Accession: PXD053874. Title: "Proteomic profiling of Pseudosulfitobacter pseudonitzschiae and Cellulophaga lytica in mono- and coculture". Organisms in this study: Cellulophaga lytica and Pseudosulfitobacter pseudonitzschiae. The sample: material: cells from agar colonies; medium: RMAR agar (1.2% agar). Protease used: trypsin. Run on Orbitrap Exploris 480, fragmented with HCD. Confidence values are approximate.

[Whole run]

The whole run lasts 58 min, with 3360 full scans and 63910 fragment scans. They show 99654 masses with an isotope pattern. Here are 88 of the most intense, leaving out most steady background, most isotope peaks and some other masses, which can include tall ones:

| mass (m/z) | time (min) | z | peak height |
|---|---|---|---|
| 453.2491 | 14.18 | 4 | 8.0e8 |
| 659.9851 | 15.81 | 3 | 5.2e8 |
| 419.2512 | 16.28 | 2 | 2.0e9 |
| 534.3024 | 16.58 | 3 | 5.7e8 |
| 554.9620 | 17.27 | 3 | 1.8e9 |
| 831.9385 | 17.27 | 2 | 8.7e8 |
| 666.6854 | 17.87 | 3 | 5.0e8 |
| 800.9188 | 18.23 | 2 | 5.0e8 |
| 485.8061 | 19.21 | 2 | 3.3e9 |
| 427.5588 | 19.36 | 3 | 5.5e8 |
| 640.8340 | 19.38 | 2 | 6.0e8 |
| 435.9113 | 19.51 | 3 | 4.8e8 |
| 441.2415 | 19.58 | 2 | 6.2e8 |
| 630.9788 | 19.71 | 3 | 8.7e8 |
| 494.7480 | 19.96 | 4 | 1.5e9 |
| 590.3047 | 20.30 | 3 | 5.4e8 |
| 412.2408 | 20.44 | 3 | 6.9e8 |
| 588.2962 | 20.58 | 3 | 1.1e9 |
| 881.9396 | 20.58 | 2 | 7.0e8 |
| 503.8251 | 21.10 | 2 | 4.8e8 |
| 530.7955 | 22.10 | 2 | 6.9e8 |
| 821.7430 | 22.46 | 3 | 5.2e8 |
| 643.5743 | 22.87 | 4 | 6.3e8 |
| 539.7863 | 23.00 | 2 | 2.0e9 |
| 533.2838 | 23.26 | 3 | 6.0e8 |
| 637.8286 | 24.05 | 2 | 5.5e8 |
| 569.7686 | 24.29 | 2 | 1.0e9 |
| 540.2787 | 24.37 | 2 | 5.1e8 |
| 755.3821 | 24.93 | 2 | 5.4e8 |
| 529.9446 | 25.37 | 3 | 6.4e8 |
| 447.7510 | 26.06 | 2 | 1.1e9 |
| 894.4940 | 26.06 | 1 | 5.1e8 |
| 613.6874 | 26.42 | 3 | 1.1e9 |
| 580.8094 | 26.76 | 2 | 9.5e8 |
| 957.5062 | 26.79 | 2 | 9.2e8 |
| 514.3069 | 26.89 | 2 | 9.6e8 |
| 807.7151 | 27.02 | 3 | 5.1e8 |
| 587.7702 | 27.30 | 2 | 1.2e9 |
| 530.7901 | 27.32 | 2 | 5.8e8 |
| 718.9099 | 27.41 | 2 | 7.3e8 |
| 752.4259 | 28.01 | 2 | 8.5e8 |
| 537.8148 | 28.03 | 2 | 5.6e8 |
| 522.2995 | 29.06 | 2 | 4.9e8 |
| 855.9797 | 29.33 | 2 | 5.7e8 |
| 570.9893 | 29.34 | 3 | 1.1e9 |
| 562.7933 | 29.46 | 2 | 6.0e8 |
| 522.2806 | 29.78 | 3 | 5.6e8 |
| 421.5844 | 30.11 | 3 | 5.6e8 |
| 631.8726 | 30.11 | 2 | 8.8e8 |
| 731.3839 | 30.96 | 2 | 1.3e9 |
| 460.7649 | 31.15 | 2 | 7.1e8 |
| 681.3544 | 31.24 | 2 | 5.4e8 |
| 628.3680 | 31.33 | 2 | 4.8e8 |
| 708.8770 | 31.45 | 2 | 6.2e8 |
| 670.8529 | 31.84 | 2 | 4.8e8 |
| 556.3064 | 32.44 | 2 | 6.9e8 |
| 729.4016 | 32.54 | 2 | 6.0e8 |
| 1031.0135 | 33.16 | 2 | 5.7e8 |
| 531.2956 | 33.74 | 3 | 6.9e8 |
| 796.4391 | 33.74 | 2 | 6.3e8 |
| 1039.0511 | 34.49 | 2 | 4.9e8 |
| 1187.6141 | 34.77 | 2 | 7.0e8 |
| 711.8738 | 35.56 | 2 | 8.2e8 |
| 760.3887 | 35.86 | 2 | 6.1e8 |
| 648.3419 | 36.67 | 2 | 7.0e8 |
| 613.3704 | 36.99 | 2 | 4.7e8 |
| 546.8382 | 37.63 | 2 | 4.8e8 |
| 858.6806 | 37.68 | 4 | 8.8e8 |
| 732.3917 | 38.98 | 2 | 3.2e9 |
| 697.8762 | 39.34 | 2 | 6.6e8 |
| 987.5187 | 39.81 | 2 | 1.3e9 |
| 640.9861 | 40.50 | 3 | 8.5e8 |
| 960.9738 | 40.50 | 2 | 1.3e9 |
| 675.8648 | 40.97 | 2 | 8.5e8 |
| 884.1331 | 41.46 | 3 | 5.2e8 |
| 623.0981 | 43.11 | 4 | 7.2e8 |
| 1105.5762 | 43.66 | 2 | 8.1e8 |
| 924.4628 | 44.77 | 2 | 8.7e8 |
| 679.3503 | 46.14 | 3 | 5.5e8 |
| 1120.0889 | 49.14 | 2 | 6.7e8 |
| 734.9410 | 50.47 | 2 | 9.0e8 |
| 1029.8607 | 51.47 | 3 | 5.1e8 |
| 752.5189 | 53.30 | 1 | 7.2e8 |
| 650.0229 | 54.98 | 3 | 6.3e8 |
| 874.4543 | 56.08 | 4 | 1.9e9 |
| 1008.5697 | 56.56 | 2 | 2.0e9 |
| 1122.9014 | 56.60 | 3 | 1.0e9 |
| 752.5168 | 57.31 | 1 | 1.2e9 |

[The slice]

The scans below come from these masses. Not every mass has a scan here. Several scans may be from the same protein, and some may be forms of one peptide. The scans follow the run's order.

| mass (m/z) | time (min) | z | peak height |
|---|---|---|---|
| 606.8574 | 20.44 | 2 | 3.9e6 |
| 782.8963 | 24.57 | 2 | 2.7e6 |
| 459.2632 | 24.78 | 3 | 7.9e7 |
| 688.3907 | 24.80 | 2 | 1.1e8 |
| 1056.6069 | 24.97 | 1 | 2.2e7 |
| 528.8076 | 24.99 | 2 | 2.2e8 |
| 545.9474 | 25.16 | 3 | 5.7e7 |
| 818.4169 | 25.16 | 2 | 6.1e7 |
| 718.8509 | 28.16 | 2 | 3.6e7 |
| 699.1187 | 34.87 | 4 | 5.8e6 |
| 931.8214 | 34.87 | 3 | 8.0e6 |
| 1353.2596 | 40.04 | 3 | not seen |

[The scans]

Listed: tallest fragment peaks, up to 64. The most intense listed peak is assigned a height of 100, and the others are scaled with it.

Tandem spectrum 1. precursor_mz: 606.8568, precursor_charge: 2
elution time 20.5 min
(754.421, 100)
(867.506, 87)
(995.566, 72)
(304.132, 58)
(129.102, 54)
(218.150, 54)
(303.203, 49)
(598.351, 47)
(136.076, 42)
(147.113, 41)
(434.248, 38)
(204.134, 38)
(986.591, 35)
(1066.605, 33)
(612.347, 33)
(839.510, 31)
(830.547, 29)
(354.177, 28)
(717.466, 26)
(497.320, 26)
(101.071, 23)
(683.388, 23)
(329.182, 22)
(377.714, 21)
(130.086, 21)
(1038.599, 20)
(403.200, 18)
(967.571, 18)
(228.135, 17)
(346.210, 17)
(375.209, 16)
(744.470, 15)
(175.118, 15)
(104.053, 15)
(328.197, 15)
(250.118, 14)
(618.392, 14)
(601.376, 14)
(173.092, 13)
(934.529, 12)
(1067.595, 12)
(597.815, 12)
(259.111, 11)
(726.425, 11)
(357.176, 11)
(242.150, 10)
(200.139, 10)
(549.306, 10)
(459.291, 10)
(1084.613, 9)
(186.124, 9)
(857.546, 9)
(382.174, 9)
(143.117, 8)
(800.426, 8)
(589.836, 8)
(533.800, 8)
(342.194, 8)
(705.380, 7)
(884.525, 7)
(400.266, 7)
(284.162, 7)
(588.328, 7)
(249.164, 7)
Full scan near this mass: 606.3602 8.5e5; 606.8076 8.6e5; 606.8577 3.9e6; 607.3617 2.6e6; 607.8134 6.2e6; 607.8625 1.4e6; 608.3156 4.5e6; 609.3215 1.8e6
Peak labels:
mz,ion
147.113,y1 +K
218.150,y2 +A
346.210,y3 +Q
459.291,y4 +L
601.376,y6 +AA
497.320,b5
612.347,b6 +D
683.388,b7 +A
342.194,b7++
754.421,b8 +A
377.714,b8++
867.506,b9 +L
995.566,b10 +Q
1066.605,b11 +A
533.800,b11++
129.102,y1-H2O
130.086,y1-NH3
200.139,y2-H2O
328.197,y3-H2O
329.182,y3-NH3
1038.599,y11-H2O
726.425,a8
839.510,a9
967.571,a10
598.351,p-NH3++
228.135,int(GLG)
242.150,int(LQ)
357.176,int(LGDA)
101.071,immonium Q
Top hit: RLGLGDAALQAK
Est. probability: 0.99

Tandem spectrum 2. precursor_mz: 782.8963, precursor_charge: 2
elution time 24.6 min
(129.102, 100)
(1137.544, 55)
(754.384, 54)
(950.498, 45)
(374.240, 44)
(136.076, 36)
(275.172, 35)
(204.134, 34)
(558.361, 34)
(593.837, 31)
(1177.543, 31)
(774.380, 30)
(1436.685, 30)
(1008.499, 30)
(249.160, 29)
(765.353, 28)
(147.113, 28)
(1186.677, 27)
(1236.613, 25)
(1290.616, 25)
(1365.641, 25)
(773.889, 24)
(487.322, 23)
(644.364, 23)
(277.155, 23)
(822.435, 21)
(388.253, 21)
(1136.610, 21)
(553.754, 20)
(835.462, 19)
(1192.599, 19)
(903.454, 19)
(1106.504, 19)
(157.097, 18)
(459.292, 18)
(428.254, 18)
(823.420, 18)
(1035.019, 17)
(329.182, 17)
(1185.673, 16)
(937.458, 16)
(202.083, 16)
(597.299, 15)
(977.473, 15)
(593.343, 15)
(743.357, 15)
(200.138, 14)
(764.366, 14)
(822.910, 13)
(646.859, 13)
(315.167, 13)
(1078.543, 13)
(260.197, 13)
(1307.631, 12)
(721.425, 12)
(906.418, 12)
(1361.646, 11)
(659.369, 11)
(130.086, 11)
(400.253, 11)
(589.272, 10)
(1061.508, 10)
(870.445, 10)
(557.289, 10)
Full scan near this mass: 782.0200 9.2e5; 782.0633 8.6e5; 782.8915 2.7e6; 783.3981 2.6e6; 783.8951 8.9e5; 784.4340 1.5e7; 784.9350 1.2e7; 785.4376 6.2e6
Peak labels:
mz,ion
147.113,y1 +K
204.134,y2 +G
275.172,y3 +A
388.253,y4 +L
459.292,y5 +A
659.369,y7 +AE
822.435,y8 +Y
937.458,y9 +D
1008.499,y10 +A
1137.544,y11 +E
1236.613,y12 +V
1365.641,y13 +E
1436.685,y14 +A
200.138,b2 +KA
329.182,b3 +E
428.254,b4 +V
557.289,b5 +E
743.357,b7 +AD
906.418,b8 +Y
977.473,b9 +A
1106.504,b10 +E
553.754,b10++
1177.543,b11 +A
589.272,b11++
1290.616,b12 +L
1361.646,b13 +A
129.102,y1-H2O
130.086,y1-NH3
400.253,a4
773.889,p-H2O++
774.380,p-NH3++
136.076,immonium Y
Top hit: KAEVEADYAEALAGK
Est. probability: 0.99

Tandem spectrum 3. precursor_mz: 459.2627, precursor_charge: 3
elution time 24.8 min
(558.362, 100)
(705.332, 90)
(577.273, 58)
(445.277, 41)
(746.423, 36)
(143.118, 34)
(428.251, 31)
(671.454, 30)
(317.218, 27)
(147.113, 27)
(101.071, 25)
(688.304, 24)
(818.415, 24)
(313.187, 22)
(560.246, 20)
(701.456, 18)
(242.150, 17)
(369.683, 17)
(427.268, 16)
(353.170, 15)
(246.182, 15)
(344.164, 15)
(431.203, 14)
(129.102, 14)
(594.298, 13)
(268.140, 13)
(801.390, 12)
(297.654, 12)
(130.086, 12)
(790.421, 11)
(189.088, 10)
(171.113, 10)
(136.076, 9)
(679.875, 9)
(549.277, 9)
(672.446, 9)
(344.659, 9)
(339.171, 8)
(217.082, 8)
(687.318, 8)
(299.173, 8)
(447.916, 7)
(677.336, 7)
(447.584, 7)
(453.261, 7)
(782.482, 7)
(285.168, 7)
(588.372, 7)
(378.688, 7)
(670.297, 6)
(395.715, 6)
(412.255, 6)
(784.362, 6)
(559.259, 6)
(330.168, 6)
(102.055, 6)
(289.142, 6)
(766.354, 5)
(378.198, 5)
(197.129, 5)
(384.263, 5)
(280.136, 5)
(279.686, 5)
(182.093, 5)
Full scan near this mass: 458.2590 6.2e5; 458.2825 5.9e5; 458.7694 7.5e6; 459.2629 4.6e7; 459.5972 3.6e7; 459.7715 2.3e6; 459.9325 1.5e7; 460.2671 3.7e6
Peak labels:
mz,ion
147.113,y1 +K
246.182,y2 +V
317.218,y3 +A
445.277,y4 +Q
558.362,y5 +L
279.686,y5++
285.168,b2 +QR
577.273,b4 +YE
289.142,b4++
705.332,b5 +Q
353.170,b5++
818.415,b6 +I
129.102,y1-H2O
130.086,y1-NH3
427.268,y4-H2O
428.251,y4-NH3
782.482,y7-NH3
268.140,b2-NH3
431.203,b3-NH3
559.259,b4-H2O
560.246,b4-NH3
280.136,b4-H2O++
687.318,b5-H2O
688.304,b5-NH3
344.164,b5-H2O++
344.659,b5-NH3++
801.390,b6-NH3
101.071,a1
549.277,a4
677.336,a5
790.421,a6
453.261,p-H2O+++
143.118,int(AV-CO)
171.113,int(AV)
242.150,int(QI)
299.173,int(QAV)
313.187,int(LQA)
412.255,int(LQAV)
102.055,immonium E
136.076,immonium Y
Top hit: QRYEQILQAVK
Est. probability: 0.99

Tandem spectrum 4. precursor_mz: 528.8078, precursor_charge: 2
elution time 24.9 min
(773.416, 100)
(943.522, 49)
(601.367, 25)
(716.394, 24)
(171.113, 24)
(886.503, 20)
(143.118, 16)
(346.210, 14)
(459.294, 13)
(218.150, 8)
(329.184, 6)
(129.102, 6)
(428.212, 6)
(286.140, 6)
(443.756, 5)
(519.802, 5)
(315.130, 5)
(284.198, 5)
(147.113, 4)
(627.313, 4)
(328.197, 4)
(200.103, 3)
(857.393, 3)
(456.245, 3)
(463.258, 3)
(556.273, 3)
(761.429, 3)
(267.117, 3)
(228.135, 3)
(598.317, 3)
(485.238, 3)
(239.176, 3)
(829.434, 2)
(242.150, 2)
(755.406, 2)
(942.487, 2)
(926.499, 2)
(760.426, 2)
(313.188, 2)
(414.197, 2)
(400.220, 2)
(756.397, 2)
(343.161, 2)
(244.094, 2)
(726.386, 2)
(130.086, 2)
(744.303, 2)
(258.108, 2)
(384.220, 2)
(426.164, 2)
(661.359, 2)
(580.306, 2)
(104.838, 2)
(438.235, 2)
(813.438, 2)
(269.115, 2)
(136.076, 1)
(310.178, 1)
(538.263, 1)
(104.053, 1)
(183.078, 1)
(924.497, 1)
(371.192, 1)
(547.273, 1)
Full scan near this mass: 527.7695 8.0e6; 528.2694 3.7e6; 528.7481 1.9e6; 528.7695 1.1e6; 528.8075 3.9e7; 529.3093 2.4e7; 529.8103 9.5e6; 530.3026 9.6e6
Compared with scan 1, this peptide measures about 156.10 Da lighter. Shared peaks include scan 1's y1, y2, y3, y4 and y6. Moved by the same mass: that scan's b6 to 456.245 (b5 here), b8 to 598.317 (b7 here).
Peak labels:
mz,ion
147.113,y1 +K
218.150,y2 +A
346.210,y3 +Q
459.294,y4 +L
601.367,y6 +AA
716.394,y7 +D
773.416,y8 +G
886.503,y9 +L
443.756,y9++
943.522,y10 +G
171.113,b2 +LG
284.198,b3 +L
456.245,b5 +GD
598.317,b7 +AA
129.102,y1-H2O
130.086,y1-NH3
328.197,y3-H2O
329.184,y3-NH3
755.406,y8-H2O
756.397,y8-NH3
926.499,y10-NH3
463.258,y10-H2O++
438.235,b5-H2O
580.306,b7-H2O
143.118,a2
519.802,p-H2O++
200.103,int(QA)
228.135,int(GLG)
242.150,int(LQ)
244.094,int(GDA)
258.108,int(DAA)
286.140,int(LGD)
313.188,int(ALQ)
315.130,int(GDAA)
343.161,int(GLGD)
371.192,int(DAAL)
Top hit: LGLGDAALQAK
Est. probability: 0.99

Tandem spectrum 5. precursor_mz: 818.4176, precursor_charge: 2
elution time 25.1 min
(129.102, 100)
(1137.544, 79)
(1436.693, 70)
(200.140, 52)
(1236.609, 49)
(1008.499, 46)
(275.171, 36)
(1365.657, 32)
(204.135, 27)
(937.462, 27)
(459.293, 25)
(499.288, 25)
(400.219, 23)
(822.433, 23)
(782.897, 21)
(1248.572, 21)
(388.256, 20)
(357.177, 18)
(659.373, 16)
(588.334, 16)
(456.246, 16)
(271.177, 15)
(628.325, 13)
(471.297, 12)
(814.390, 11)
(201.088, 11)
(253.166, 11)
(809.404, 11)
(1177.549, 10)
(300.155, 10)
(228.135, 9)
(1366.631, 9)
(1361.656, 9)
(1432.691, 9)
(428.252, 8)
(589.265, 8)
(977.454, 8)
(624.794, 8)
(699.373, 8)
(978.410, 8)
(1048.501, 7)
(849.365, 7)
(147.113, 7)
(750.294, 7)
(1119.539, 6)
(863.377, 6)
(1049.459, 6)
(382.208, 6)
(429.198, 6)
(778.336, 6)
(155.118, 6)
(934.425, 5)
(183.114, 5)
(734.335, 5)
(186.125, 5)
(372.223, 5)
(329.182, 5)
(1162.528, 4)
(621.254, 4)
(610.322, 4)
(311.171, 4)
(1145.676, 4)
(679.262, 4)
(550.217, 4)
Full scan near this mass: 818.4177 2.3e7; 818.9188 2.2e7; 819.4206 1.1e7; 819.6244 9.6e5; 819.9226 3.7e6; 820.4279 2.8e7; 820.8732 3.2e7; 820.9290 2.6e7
Compared with scan 2, the neutral mass is about 71.04 Da heavier. Shared peaks include scan 2's y7, y8, y9, y10, y11, y12, y13 and y14. Shifted by that mass: scan 2's b2 to 271.177 (b3 here), b3 to 400.219 (b4 here), b4 to 499.288 (b5 here), b5 to 628.325 (b6 here), b7 to 814.390 (b8 here).
Peak labels:
mz,ion
147.113,y1 +K
204.135,y2 +G
275.171,y3 +A
388.256,y4 +L
459.293,y5 +A
588.334,y6 +E
659.373,y7 +A
822.433,y8 +Y
937.462,y9 +D
1008.499,y10 +A
1137.544,y11 +E
1236.609,y12 +V
1365.657,y13 +E
1436.693,y14 +A
782.897,y15++ +K
200.140,b2 +AK
271.177,b3 +A
400.219,b4 +E
499.288,b5 +V
628.325,b6 +E
699.373,b7 +A
814.390,b8 +D
977.454,b9 +Y
1048.501,b10 +A
1177.549,b11 +E
589.265,b11++
1248.572,b12 +A
624.794,b12++
1361.656,b13 +L
1432.691,b14 +A
129.102,y1-H2O
186.125,y2-H2O
1119.539,y11-H2O
183.114,b2-NH3
253.166,b3-H2O
382.208,b4-H2O
610.322,b6-H2O
372.223,a4
809.404,p-H2O++
201.088,int(AE)
300.155,int(AEV)
311.171,int(KAE-H2O)
329.182,int(KAE)
428.252,int(KAEV)
429.198,int(AEVE)
Top hit: AKAEVEADYAEALAGK
Est. probability: 0.99

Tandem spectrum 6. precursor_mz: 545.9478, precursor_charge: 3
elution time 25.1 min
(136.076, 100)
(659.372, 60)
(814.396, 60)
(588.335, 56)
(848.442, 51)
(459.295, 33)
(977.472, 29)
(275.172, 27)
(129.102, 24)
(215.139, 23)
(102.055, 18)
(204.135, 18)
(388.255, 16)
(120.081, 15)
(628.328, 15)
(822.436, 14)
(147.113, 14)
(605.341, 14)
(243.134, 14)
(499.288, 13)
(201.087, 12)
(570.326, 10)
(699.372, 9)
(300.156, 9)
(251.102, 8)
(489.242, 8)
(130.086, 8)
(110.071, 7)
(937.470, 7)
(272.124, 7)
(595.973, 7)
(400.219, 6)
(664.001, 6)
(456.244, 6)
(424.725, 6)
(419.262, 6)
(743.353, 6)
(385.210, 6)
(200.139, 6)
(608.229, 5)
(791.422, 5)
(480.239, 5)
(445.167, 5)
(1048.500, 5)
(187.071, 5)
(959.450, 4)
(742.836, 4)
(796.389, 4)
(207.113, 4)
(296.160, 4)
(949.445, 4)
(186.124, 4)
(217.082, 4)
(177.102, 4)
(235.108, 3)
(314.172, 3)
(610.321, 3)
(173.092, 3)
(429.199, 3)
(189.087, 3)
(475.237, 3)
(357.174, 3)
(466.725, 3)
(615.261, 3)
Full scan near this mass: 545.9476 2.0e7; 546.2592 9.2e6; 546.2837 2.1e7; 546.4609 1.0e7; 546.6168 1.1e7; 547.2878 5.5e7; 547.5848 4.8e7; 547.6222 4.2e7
Same neutral mass as scan 5, in a different charge state and at about the same time. Shared peaks include scan 5's y2, y3, y4, y5, y6, y7, y8 and y9.
Peak labels:
mz,ion
147.113,y1 +K
204.135,y2 +G
275.172,y3 +A
388.255,y4 +L
459.295,y5 +A
588.335,y6 +E
659.372,y7 +A
822.436,y8 +Y
937.470,y9 +D
200.139,b2 +AK
400.219,b4 +AE
499.288,b5 +V
628.328,b6 +E
699.372,b7 +A
814.396,b8 +D
1048.500,b10 +YA
129.102,y1-H2O
130.086,y1-NH3
186.124,y2-H2O
570.326,y6-H2O
610.321,b6-H2O
796.389,b8-H2O
959.450,b9-H2O
173.092,int(AE-CO)
187.071,int(AD)
201.087,int(AE)
207.113,int(YA-CO)
235.108,int(YA)
272.124,int(AEA)
296.160,int(EAL-H2O)
314.172,int(EAL)
385.210,int(AEAL)
429.199,int(AEVE)
102.055,immonium E
136.076,immonium Y
Top hit: AKAEVEADYAEALAGK
Est. probability: 0.99
Probably mixed in: LEGWWGSKK, charge 2, m/z 545.79; its peaks: b2 243.134, b3 300.156, y4 419.262, y5 605.341, y6 791.422, y7 848.442

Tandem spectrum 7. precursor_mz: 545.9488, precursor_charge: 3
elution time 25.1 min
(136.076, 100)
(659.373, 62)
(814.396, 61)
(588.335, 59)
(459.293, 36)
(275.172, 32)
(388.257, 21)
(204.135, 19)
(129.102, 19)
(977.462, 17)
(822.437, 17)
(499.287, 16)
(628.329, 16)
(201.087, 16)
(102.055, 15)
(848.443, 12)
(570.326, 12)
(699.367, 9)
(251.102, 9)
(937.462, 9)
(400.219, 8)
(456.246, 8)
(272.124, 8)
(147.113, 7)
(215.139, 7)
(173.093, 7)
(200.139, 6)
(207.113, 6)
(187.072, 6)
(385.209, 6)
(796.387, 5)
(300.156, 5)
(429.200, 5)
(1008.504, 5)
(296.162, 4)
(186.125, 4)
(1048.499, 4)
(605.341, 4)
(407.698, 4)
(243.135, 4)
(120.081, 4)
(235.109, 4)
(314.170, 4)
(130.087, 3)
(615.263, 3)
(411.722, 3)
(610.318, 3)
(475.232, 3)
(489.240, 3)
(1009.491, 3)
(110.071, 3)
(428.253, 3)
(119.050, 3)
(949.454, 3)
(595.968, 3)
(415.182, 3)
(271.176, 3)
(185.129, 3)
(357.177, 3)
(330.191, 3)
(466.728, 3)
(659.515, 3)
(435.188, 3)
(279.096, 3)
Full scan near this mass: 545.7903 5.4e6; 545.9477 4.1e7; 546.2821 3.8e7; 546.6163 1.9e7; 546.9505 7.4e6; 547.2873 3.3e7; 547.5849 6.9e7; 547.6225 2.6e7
The same precursor as scan 6 and at about the same time. The peaks in common include that scan's y2, y3, y4, y5, y6, y7, y8 and y9.
Peak labels:
mz,ion
147.113,y1 +K
204.135,y2 +G
275.172,y3 +A
388.257,y4 +L
459.293,y5 +A
588.335,y6 +E
659.373,y7 +A
330.191,y7++
822.437,y8 +Y
411.722,y8++
937.462,y9 +D
1008.504,y10 +A
200.139,b2 +AK
271.176,b3 +A
400.219,b4 +E
499.287,b5 +V
628.329,b6 +E
699.367,b7 +A
814.396,b8 +D
407.698,b8++
977.462,b9 +Y
489.240,b9++
1048.499,b10 +A
129.102,y1-H2O
130.087,y1-NH3
186.125,y2-H2O
570.326,y6-H2O
610.318,b6-H2O
796.387,b8-H2O
173.093,int(AE-CO)
185.129,int(AL)
187.072,int(AD)
201.087,int(AE)
207.113,int(YA-CO)
235.109,int(YA)
251.102,int(DY-CO)
272.124,int(AEA)
279.096,int(DY)
296.162,int(EAL-H2O)
300.156,int(AEV)
314.170,int(EAL)
385.209,int(AEAL)
415.182,int(VEAD)
428.253,int(KAEV)
429.200,int(AEVE)
435.188,int(YAEA)
102.055,immonium E
136.076,immonium Y
Top hit: AKAEVEADYAEALAGK
Est. probability: 0.99

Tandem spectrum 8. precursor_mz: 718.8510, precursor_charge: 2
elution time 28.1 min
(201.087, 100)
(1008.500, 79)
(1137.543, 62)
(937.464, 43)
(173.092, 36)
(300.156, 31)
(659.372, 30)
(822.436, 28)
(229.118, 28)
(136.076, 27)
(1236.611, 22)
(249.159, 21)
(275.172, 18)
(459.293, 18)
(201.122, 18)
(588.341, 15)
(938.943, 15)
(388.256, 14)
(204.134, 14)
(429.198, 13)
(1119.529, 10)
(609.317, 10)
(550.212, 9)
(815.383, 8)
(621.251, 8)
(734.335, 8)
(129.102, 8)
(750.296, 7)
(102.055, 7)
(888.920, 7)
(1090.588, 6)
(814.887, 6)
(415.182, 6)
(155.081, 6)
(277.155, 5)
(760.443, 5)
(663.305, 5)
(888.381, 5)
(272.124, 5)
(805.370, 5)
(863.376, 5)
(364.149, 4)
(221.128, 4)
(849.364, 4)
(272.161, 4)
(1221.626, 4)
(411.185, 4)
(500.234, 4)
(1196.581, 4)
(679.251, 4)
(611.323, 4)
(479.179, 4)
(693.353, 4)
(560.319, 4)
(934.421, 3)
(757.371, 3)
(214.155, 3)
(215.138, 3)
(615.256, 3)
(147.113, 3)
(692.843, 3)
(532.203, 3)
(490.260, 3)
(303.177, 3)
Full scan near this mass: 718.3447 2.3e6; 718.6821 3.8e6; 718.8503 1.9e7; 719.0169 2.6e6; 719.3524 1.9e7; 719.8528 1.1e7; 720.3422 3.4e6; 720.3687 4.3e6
Compared with scan 2, this peptide measures about 128.09 Da lighter. Recurring here: scan 2's y4, y5, y7, y8, y9, y10, y11 and y12. Shifted by that mass: that scan's b3 to 201.087 (b2 here), b4 to 300.156 (b3 here), b5 to 429.198 (b4 here), b9 to 849.364 (b8 here).
Peak labels:
mz,ion
147.113,y1 +K
204.134,y2 +G
275.172,y3 +A
388.256,y4 +L
459.293,y5 +A
588.341,y6 +E
659.372,y7 +A
822.436,y8 +Y
937.464,y9 +D
1008.500,y10 +A
1137.543,y11 +E
1236.611,y12 +V
201.087,b2 +AE
300.156,b3 +V
429.198,b4 +E
500.234,b5 +A
849.364,b8 +DYA
129.102,y1-H2O
1119.529,y11-H2O
411.185,b4-H2O
173.092,a2
272.161,a3
201.122,int(EV-CO)
229.118,int(EV)
272.124,int(AEA)
364.149,int(YAE)
415.182,int(VEAD)
479.179,int(EADY)
102.055,immonium E
136.076,immonium Y
Top hit: AEVEADYAEALAGK
Est. probability: 0.99

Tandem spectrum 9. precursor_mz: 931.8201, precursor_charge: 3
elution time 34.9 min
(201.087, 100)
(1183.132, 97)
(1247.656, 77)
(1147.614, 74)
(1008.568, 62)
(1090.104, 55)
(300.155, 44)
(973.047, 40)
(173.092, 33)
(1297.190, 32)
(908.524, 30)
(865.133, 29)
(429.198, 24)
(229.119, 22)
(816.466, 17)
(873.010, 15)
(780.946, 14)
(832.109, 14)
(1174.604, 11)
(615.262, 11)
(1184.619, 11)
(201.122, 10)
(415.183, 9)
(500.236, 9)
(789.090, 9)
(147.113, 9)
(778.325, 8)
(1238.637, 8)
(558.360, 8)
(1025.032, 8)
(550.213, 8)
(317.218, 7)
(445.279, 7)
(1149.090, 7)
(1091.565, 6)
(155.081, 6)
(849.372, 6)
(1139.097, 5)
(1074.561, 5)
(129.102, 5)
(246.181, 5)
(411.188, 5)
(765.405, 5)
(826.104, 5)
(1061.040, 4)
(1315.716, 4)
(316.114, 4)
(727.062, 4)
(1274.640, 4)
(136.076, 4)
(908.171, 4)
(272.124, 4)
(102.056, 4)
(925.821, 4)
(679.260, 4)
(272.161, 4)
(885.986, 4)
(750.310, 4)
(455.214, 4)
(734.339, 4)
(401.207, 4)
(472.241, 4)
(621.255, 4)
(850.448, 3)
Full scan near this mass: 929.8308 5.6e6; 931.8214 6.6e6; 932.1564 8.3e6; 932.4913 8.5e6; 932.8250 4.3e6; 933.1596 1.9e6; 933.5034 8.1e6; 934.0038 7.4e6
Against scan 8, the neutral mass is about 1356.75 Da heavier. The peaks in common include that scan's b2, b3, b4, b5 and y1.
Peak labels:
mz,ion
147.113,y1 +K
246.181,y2 +V
317.218,y3 +A
445.279,y4 +Q
558.360,y5 +L
780.946,y13++
816.466,y14++ +A
873.010,y15++ +L
908.524,y16++ +A
973.047,y17++ +E
1008.568,y18++ +A
1090.104,y19++ +Y
1147.614,y20++ +D
1183.132,y21++ +A
1247.656,y22++ +E
832.109,y22+++
1297.190,y23++ +V
201.087,b2 +AE
300.155,b3 +V
429.198,b4 +E
500.236,b5 +A
615.262,b6 +D
778.325,b7 +Y
1274.640,b23++
129.102,y1-H2O
1139.097,y20-NH3++
1238.637,y22-H2O++
411.188,b4-H2O
173.092,a2
272.161,a3
472.241,a5
925.821,p-H2O+++
201.122,int(EV-CO)
229.119,int(EV)
272.124,int(AEA)
316.114,int(EAD)
415.183,int(VEAD)
102.056,immonium E
136.076,immonium Y
Top hit: AEVEADYAEALAGKQRYEQILQAVK
Est. probability: 0.99

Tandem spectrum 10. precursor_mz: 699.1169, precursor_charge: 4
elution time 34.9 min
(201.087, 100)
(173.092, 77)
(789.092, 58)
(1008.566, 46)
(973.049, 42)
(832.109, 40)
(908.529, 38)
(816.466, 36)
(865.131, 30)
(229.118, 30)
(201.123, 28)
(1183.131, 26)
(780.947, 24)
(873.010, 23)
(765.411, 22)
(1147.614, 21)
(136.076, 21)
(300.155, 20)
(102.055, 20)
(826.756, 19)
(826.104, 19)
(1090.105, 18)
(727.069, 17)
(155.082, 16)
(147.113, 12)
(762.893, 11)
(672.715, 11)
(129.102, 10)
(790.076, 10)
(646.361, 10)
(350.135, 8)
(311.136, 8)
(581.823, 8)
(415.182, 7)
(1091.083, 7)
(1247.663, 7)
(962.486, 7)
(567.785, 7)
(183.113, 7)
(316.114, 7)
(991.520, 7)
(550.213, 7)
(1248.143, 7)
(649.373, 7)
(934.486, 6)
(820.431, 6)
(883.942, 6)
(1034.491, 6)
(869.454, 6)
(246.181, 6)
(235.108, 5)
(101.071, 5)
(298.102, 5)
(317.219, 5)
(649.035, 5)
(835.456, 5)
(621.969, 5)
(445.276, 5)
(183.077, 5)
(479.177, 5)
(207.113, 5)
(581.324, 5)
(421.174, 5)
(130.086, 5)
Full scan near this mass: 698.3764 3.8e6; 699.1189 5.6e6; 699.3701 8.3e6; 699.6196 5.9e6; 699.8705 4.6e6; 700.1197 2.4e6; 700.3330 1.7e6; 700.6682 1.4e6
Same neutral mass as scan 9, at another charge and at about the same time. Recurring here: scan 9's y16++, y17++, y18++, y19++, y20++, y21++, y22++ and y22+++.
Peak labels:
mz,ion
147.113,y1 +K
246.181,y2 +V
317.219,y3 +A
445.276,y4 +Q
780.947,y13++
816.466,y14++ +A
873.010,y15++ +L
908.529,y16++ +A
973.049,y17++ +E
649.035,y17+++
1008.566,y18++ +A
672.715,y18+++
1090.105,y19++ +Y
727.069,y19+++
1147.614,y20++ +D
765.411,y20+++
1183.131,y21++ +A
789.092,y21+++
1247.663,y22++ +E
832.109,y22+++
865.131,y23+++ +V
201.087,b2 +AE
300.155,b3 +V
129.102,y1-H2O
130.086,y1-NH3
183.077,b2-H2O
173.092,a2
201.123,int(EV-CO)
207.113,int(YA-CO)
229.118,int(EV)
235.108,int(YA)
298.102,int(EAD-H2O)
316.114,int(EAD)
350.135,int(ADY)
415.182,int(VEAD)
421.174,int(YEQ)
479.177,int(EADY)
101.071,immonium Q
102.055,immonium E
136.076,immonium Y
649.373,y17+++ isotope
Top hit: AEVEADYAEALAGKQRYEQILQAVK
Est. probability: 0.99

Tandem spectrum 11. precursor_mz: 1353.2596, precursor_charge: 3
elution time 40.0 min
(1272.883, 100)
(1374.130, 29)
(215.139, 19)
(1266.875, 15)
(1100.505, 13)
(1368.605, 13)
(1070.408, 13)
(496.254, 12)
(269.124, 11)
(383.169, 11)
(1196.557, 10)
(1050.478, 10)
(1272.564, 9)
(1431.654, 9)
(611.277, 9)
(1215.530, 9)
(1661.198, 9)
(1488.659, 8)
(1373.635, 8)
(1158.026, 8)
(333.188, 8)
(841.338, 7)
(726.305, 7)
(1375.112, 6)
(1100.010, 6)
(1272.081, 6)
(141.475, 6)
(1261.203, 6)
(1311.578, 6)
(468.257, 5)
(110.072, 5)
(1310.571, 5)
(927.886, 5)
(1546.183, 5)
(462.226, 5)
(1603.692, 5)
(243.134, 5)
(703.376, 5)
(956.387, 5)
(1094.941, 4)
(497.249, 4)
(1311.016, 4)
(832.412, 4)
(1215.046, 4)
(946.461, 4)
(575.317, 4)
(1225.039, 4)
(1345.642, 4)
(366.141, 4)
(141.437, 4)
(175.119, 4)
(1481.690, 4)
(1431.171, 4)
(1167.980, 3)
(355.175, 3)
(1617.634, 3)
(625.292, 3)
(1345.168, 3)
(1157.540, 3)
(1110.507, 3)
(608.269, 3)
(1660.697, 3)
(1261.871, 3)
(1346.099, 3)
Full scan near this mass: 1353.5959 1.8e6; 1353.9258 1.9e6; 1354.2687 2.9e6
Peak labels:
mz,ion
175.119,y1 +R
333.188,y3 +SA
462.226,y4 +E
575.317,y5 +L
703.376,y6 +Q
832.412,y7 +E
946.461,y8 +N
1196.557,y10 +SY
1311.578,y11 +D
1368.605,y12 +G
1481.690,y13 +L
1050.478,y18++
1100.010,y19++ +V
1157.540,y20++ +D
1215.046,y21++ +D
1373.635,y24++ +GFI
1660.697,y29++
243.134,b2 +EI
625.292,b6
608.269,b6-NH3
215.139,a2
269.124,int(PGN)
383.169,int(PGNN)
496.254,int(PGNNI)
611.277,int(PGNNID)
110.072,immonium H
1100.505,y19++ isotope
1661.198,y29++ isotope
Top hit: EIPGNNIDDDNN[Deamidated]GFIDDVHGYNFLGDSYNEQLESAR
Est. probability: 0.75
Other candidates: EIPGNNIDDDN[Deamidated]NGFIDDVHGYNFLGDSYNEQLESAR (0.10); EIPGNNIDDDNNGFIDDVHGYN[Deamidated]FLGDSYNEQLESAR (0.05)

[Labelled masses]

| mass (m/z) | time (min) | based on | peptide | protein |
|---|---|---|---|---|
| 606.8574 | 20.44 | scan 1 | RLGLGDAALQAK | Peptidase S8 and S53 subtilisin kexin sedolisin (F0RH90) |
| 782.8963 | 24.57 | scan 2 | KAEVEADYAEALAGK | Peptidase S8 and S53 subtilisin kexin sedolisin (F0RH90) |
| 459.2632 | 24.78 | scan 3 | QRYEQILQAVK | Peptidase S8 and S53 subtilisin kexin sedolisin (F0RH90) |
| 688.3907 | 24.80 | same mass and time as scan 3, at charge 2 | QRYEQILQAVK | Peptidase S8 and S53 subtilisin kexin sedolisin (F0RH90) |
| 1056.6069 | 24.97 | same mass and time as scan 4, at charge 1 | LGLGDAALQAK | Peptidase S8 and S53 subtilisin kexin sedolisin (F0RH90) |
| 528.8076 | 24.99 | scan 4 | LGLGDAALQAK | Peptidase S8 and S53 subtilisin kexin sedolisin (F0RH90) |
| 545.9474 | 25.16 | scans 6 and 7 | AKAEVEADYAEALAGK | Peptidase S8 and S53 subtilisin kexin sedolisin (F0RH90) |
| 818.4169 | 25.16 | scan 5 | AKAEVEADYAEALAGK | Peptidase S8 and S53 subtilisin kexin sedolisin (F0RH90) |
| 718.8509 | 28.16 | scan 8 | AEVEADYAEALAGK | Peptidase S8 and S53 subtilisin kexin sedolisin (F0RH90) |
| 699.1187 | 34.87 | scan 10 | AEVEADYAEALAGKQRYEQILQAVK | Peptidase S8 and S53 subtilisin kexin sedolisin (F0RH90) |
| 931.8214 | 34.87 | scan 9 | AEVEADYAEALAGKQRYEQILQAVK | Peptidase S8 and S53 subtilisin kexin sedolisin (F0RH90) |
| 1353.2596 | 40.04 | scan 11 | EIPGNNIDDDNN[Deamidated]GFIDDVHGYNFLGDSYNEQLESAR (site uncertain) | Peptidase S8 and S53 subtilisin kexin sedolisin (F0RH90) |

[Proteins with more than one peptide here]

- Scans 1, 2, 3, 4, 5, 6, 7, 8, 9, 10 and 11: 8 peptides of Peptidase S8 and S53 subtilisin kexin sedolisin (Celly_1303, F0RH90). These scans cover residues 111-146 and 149-187 of its 546 residues.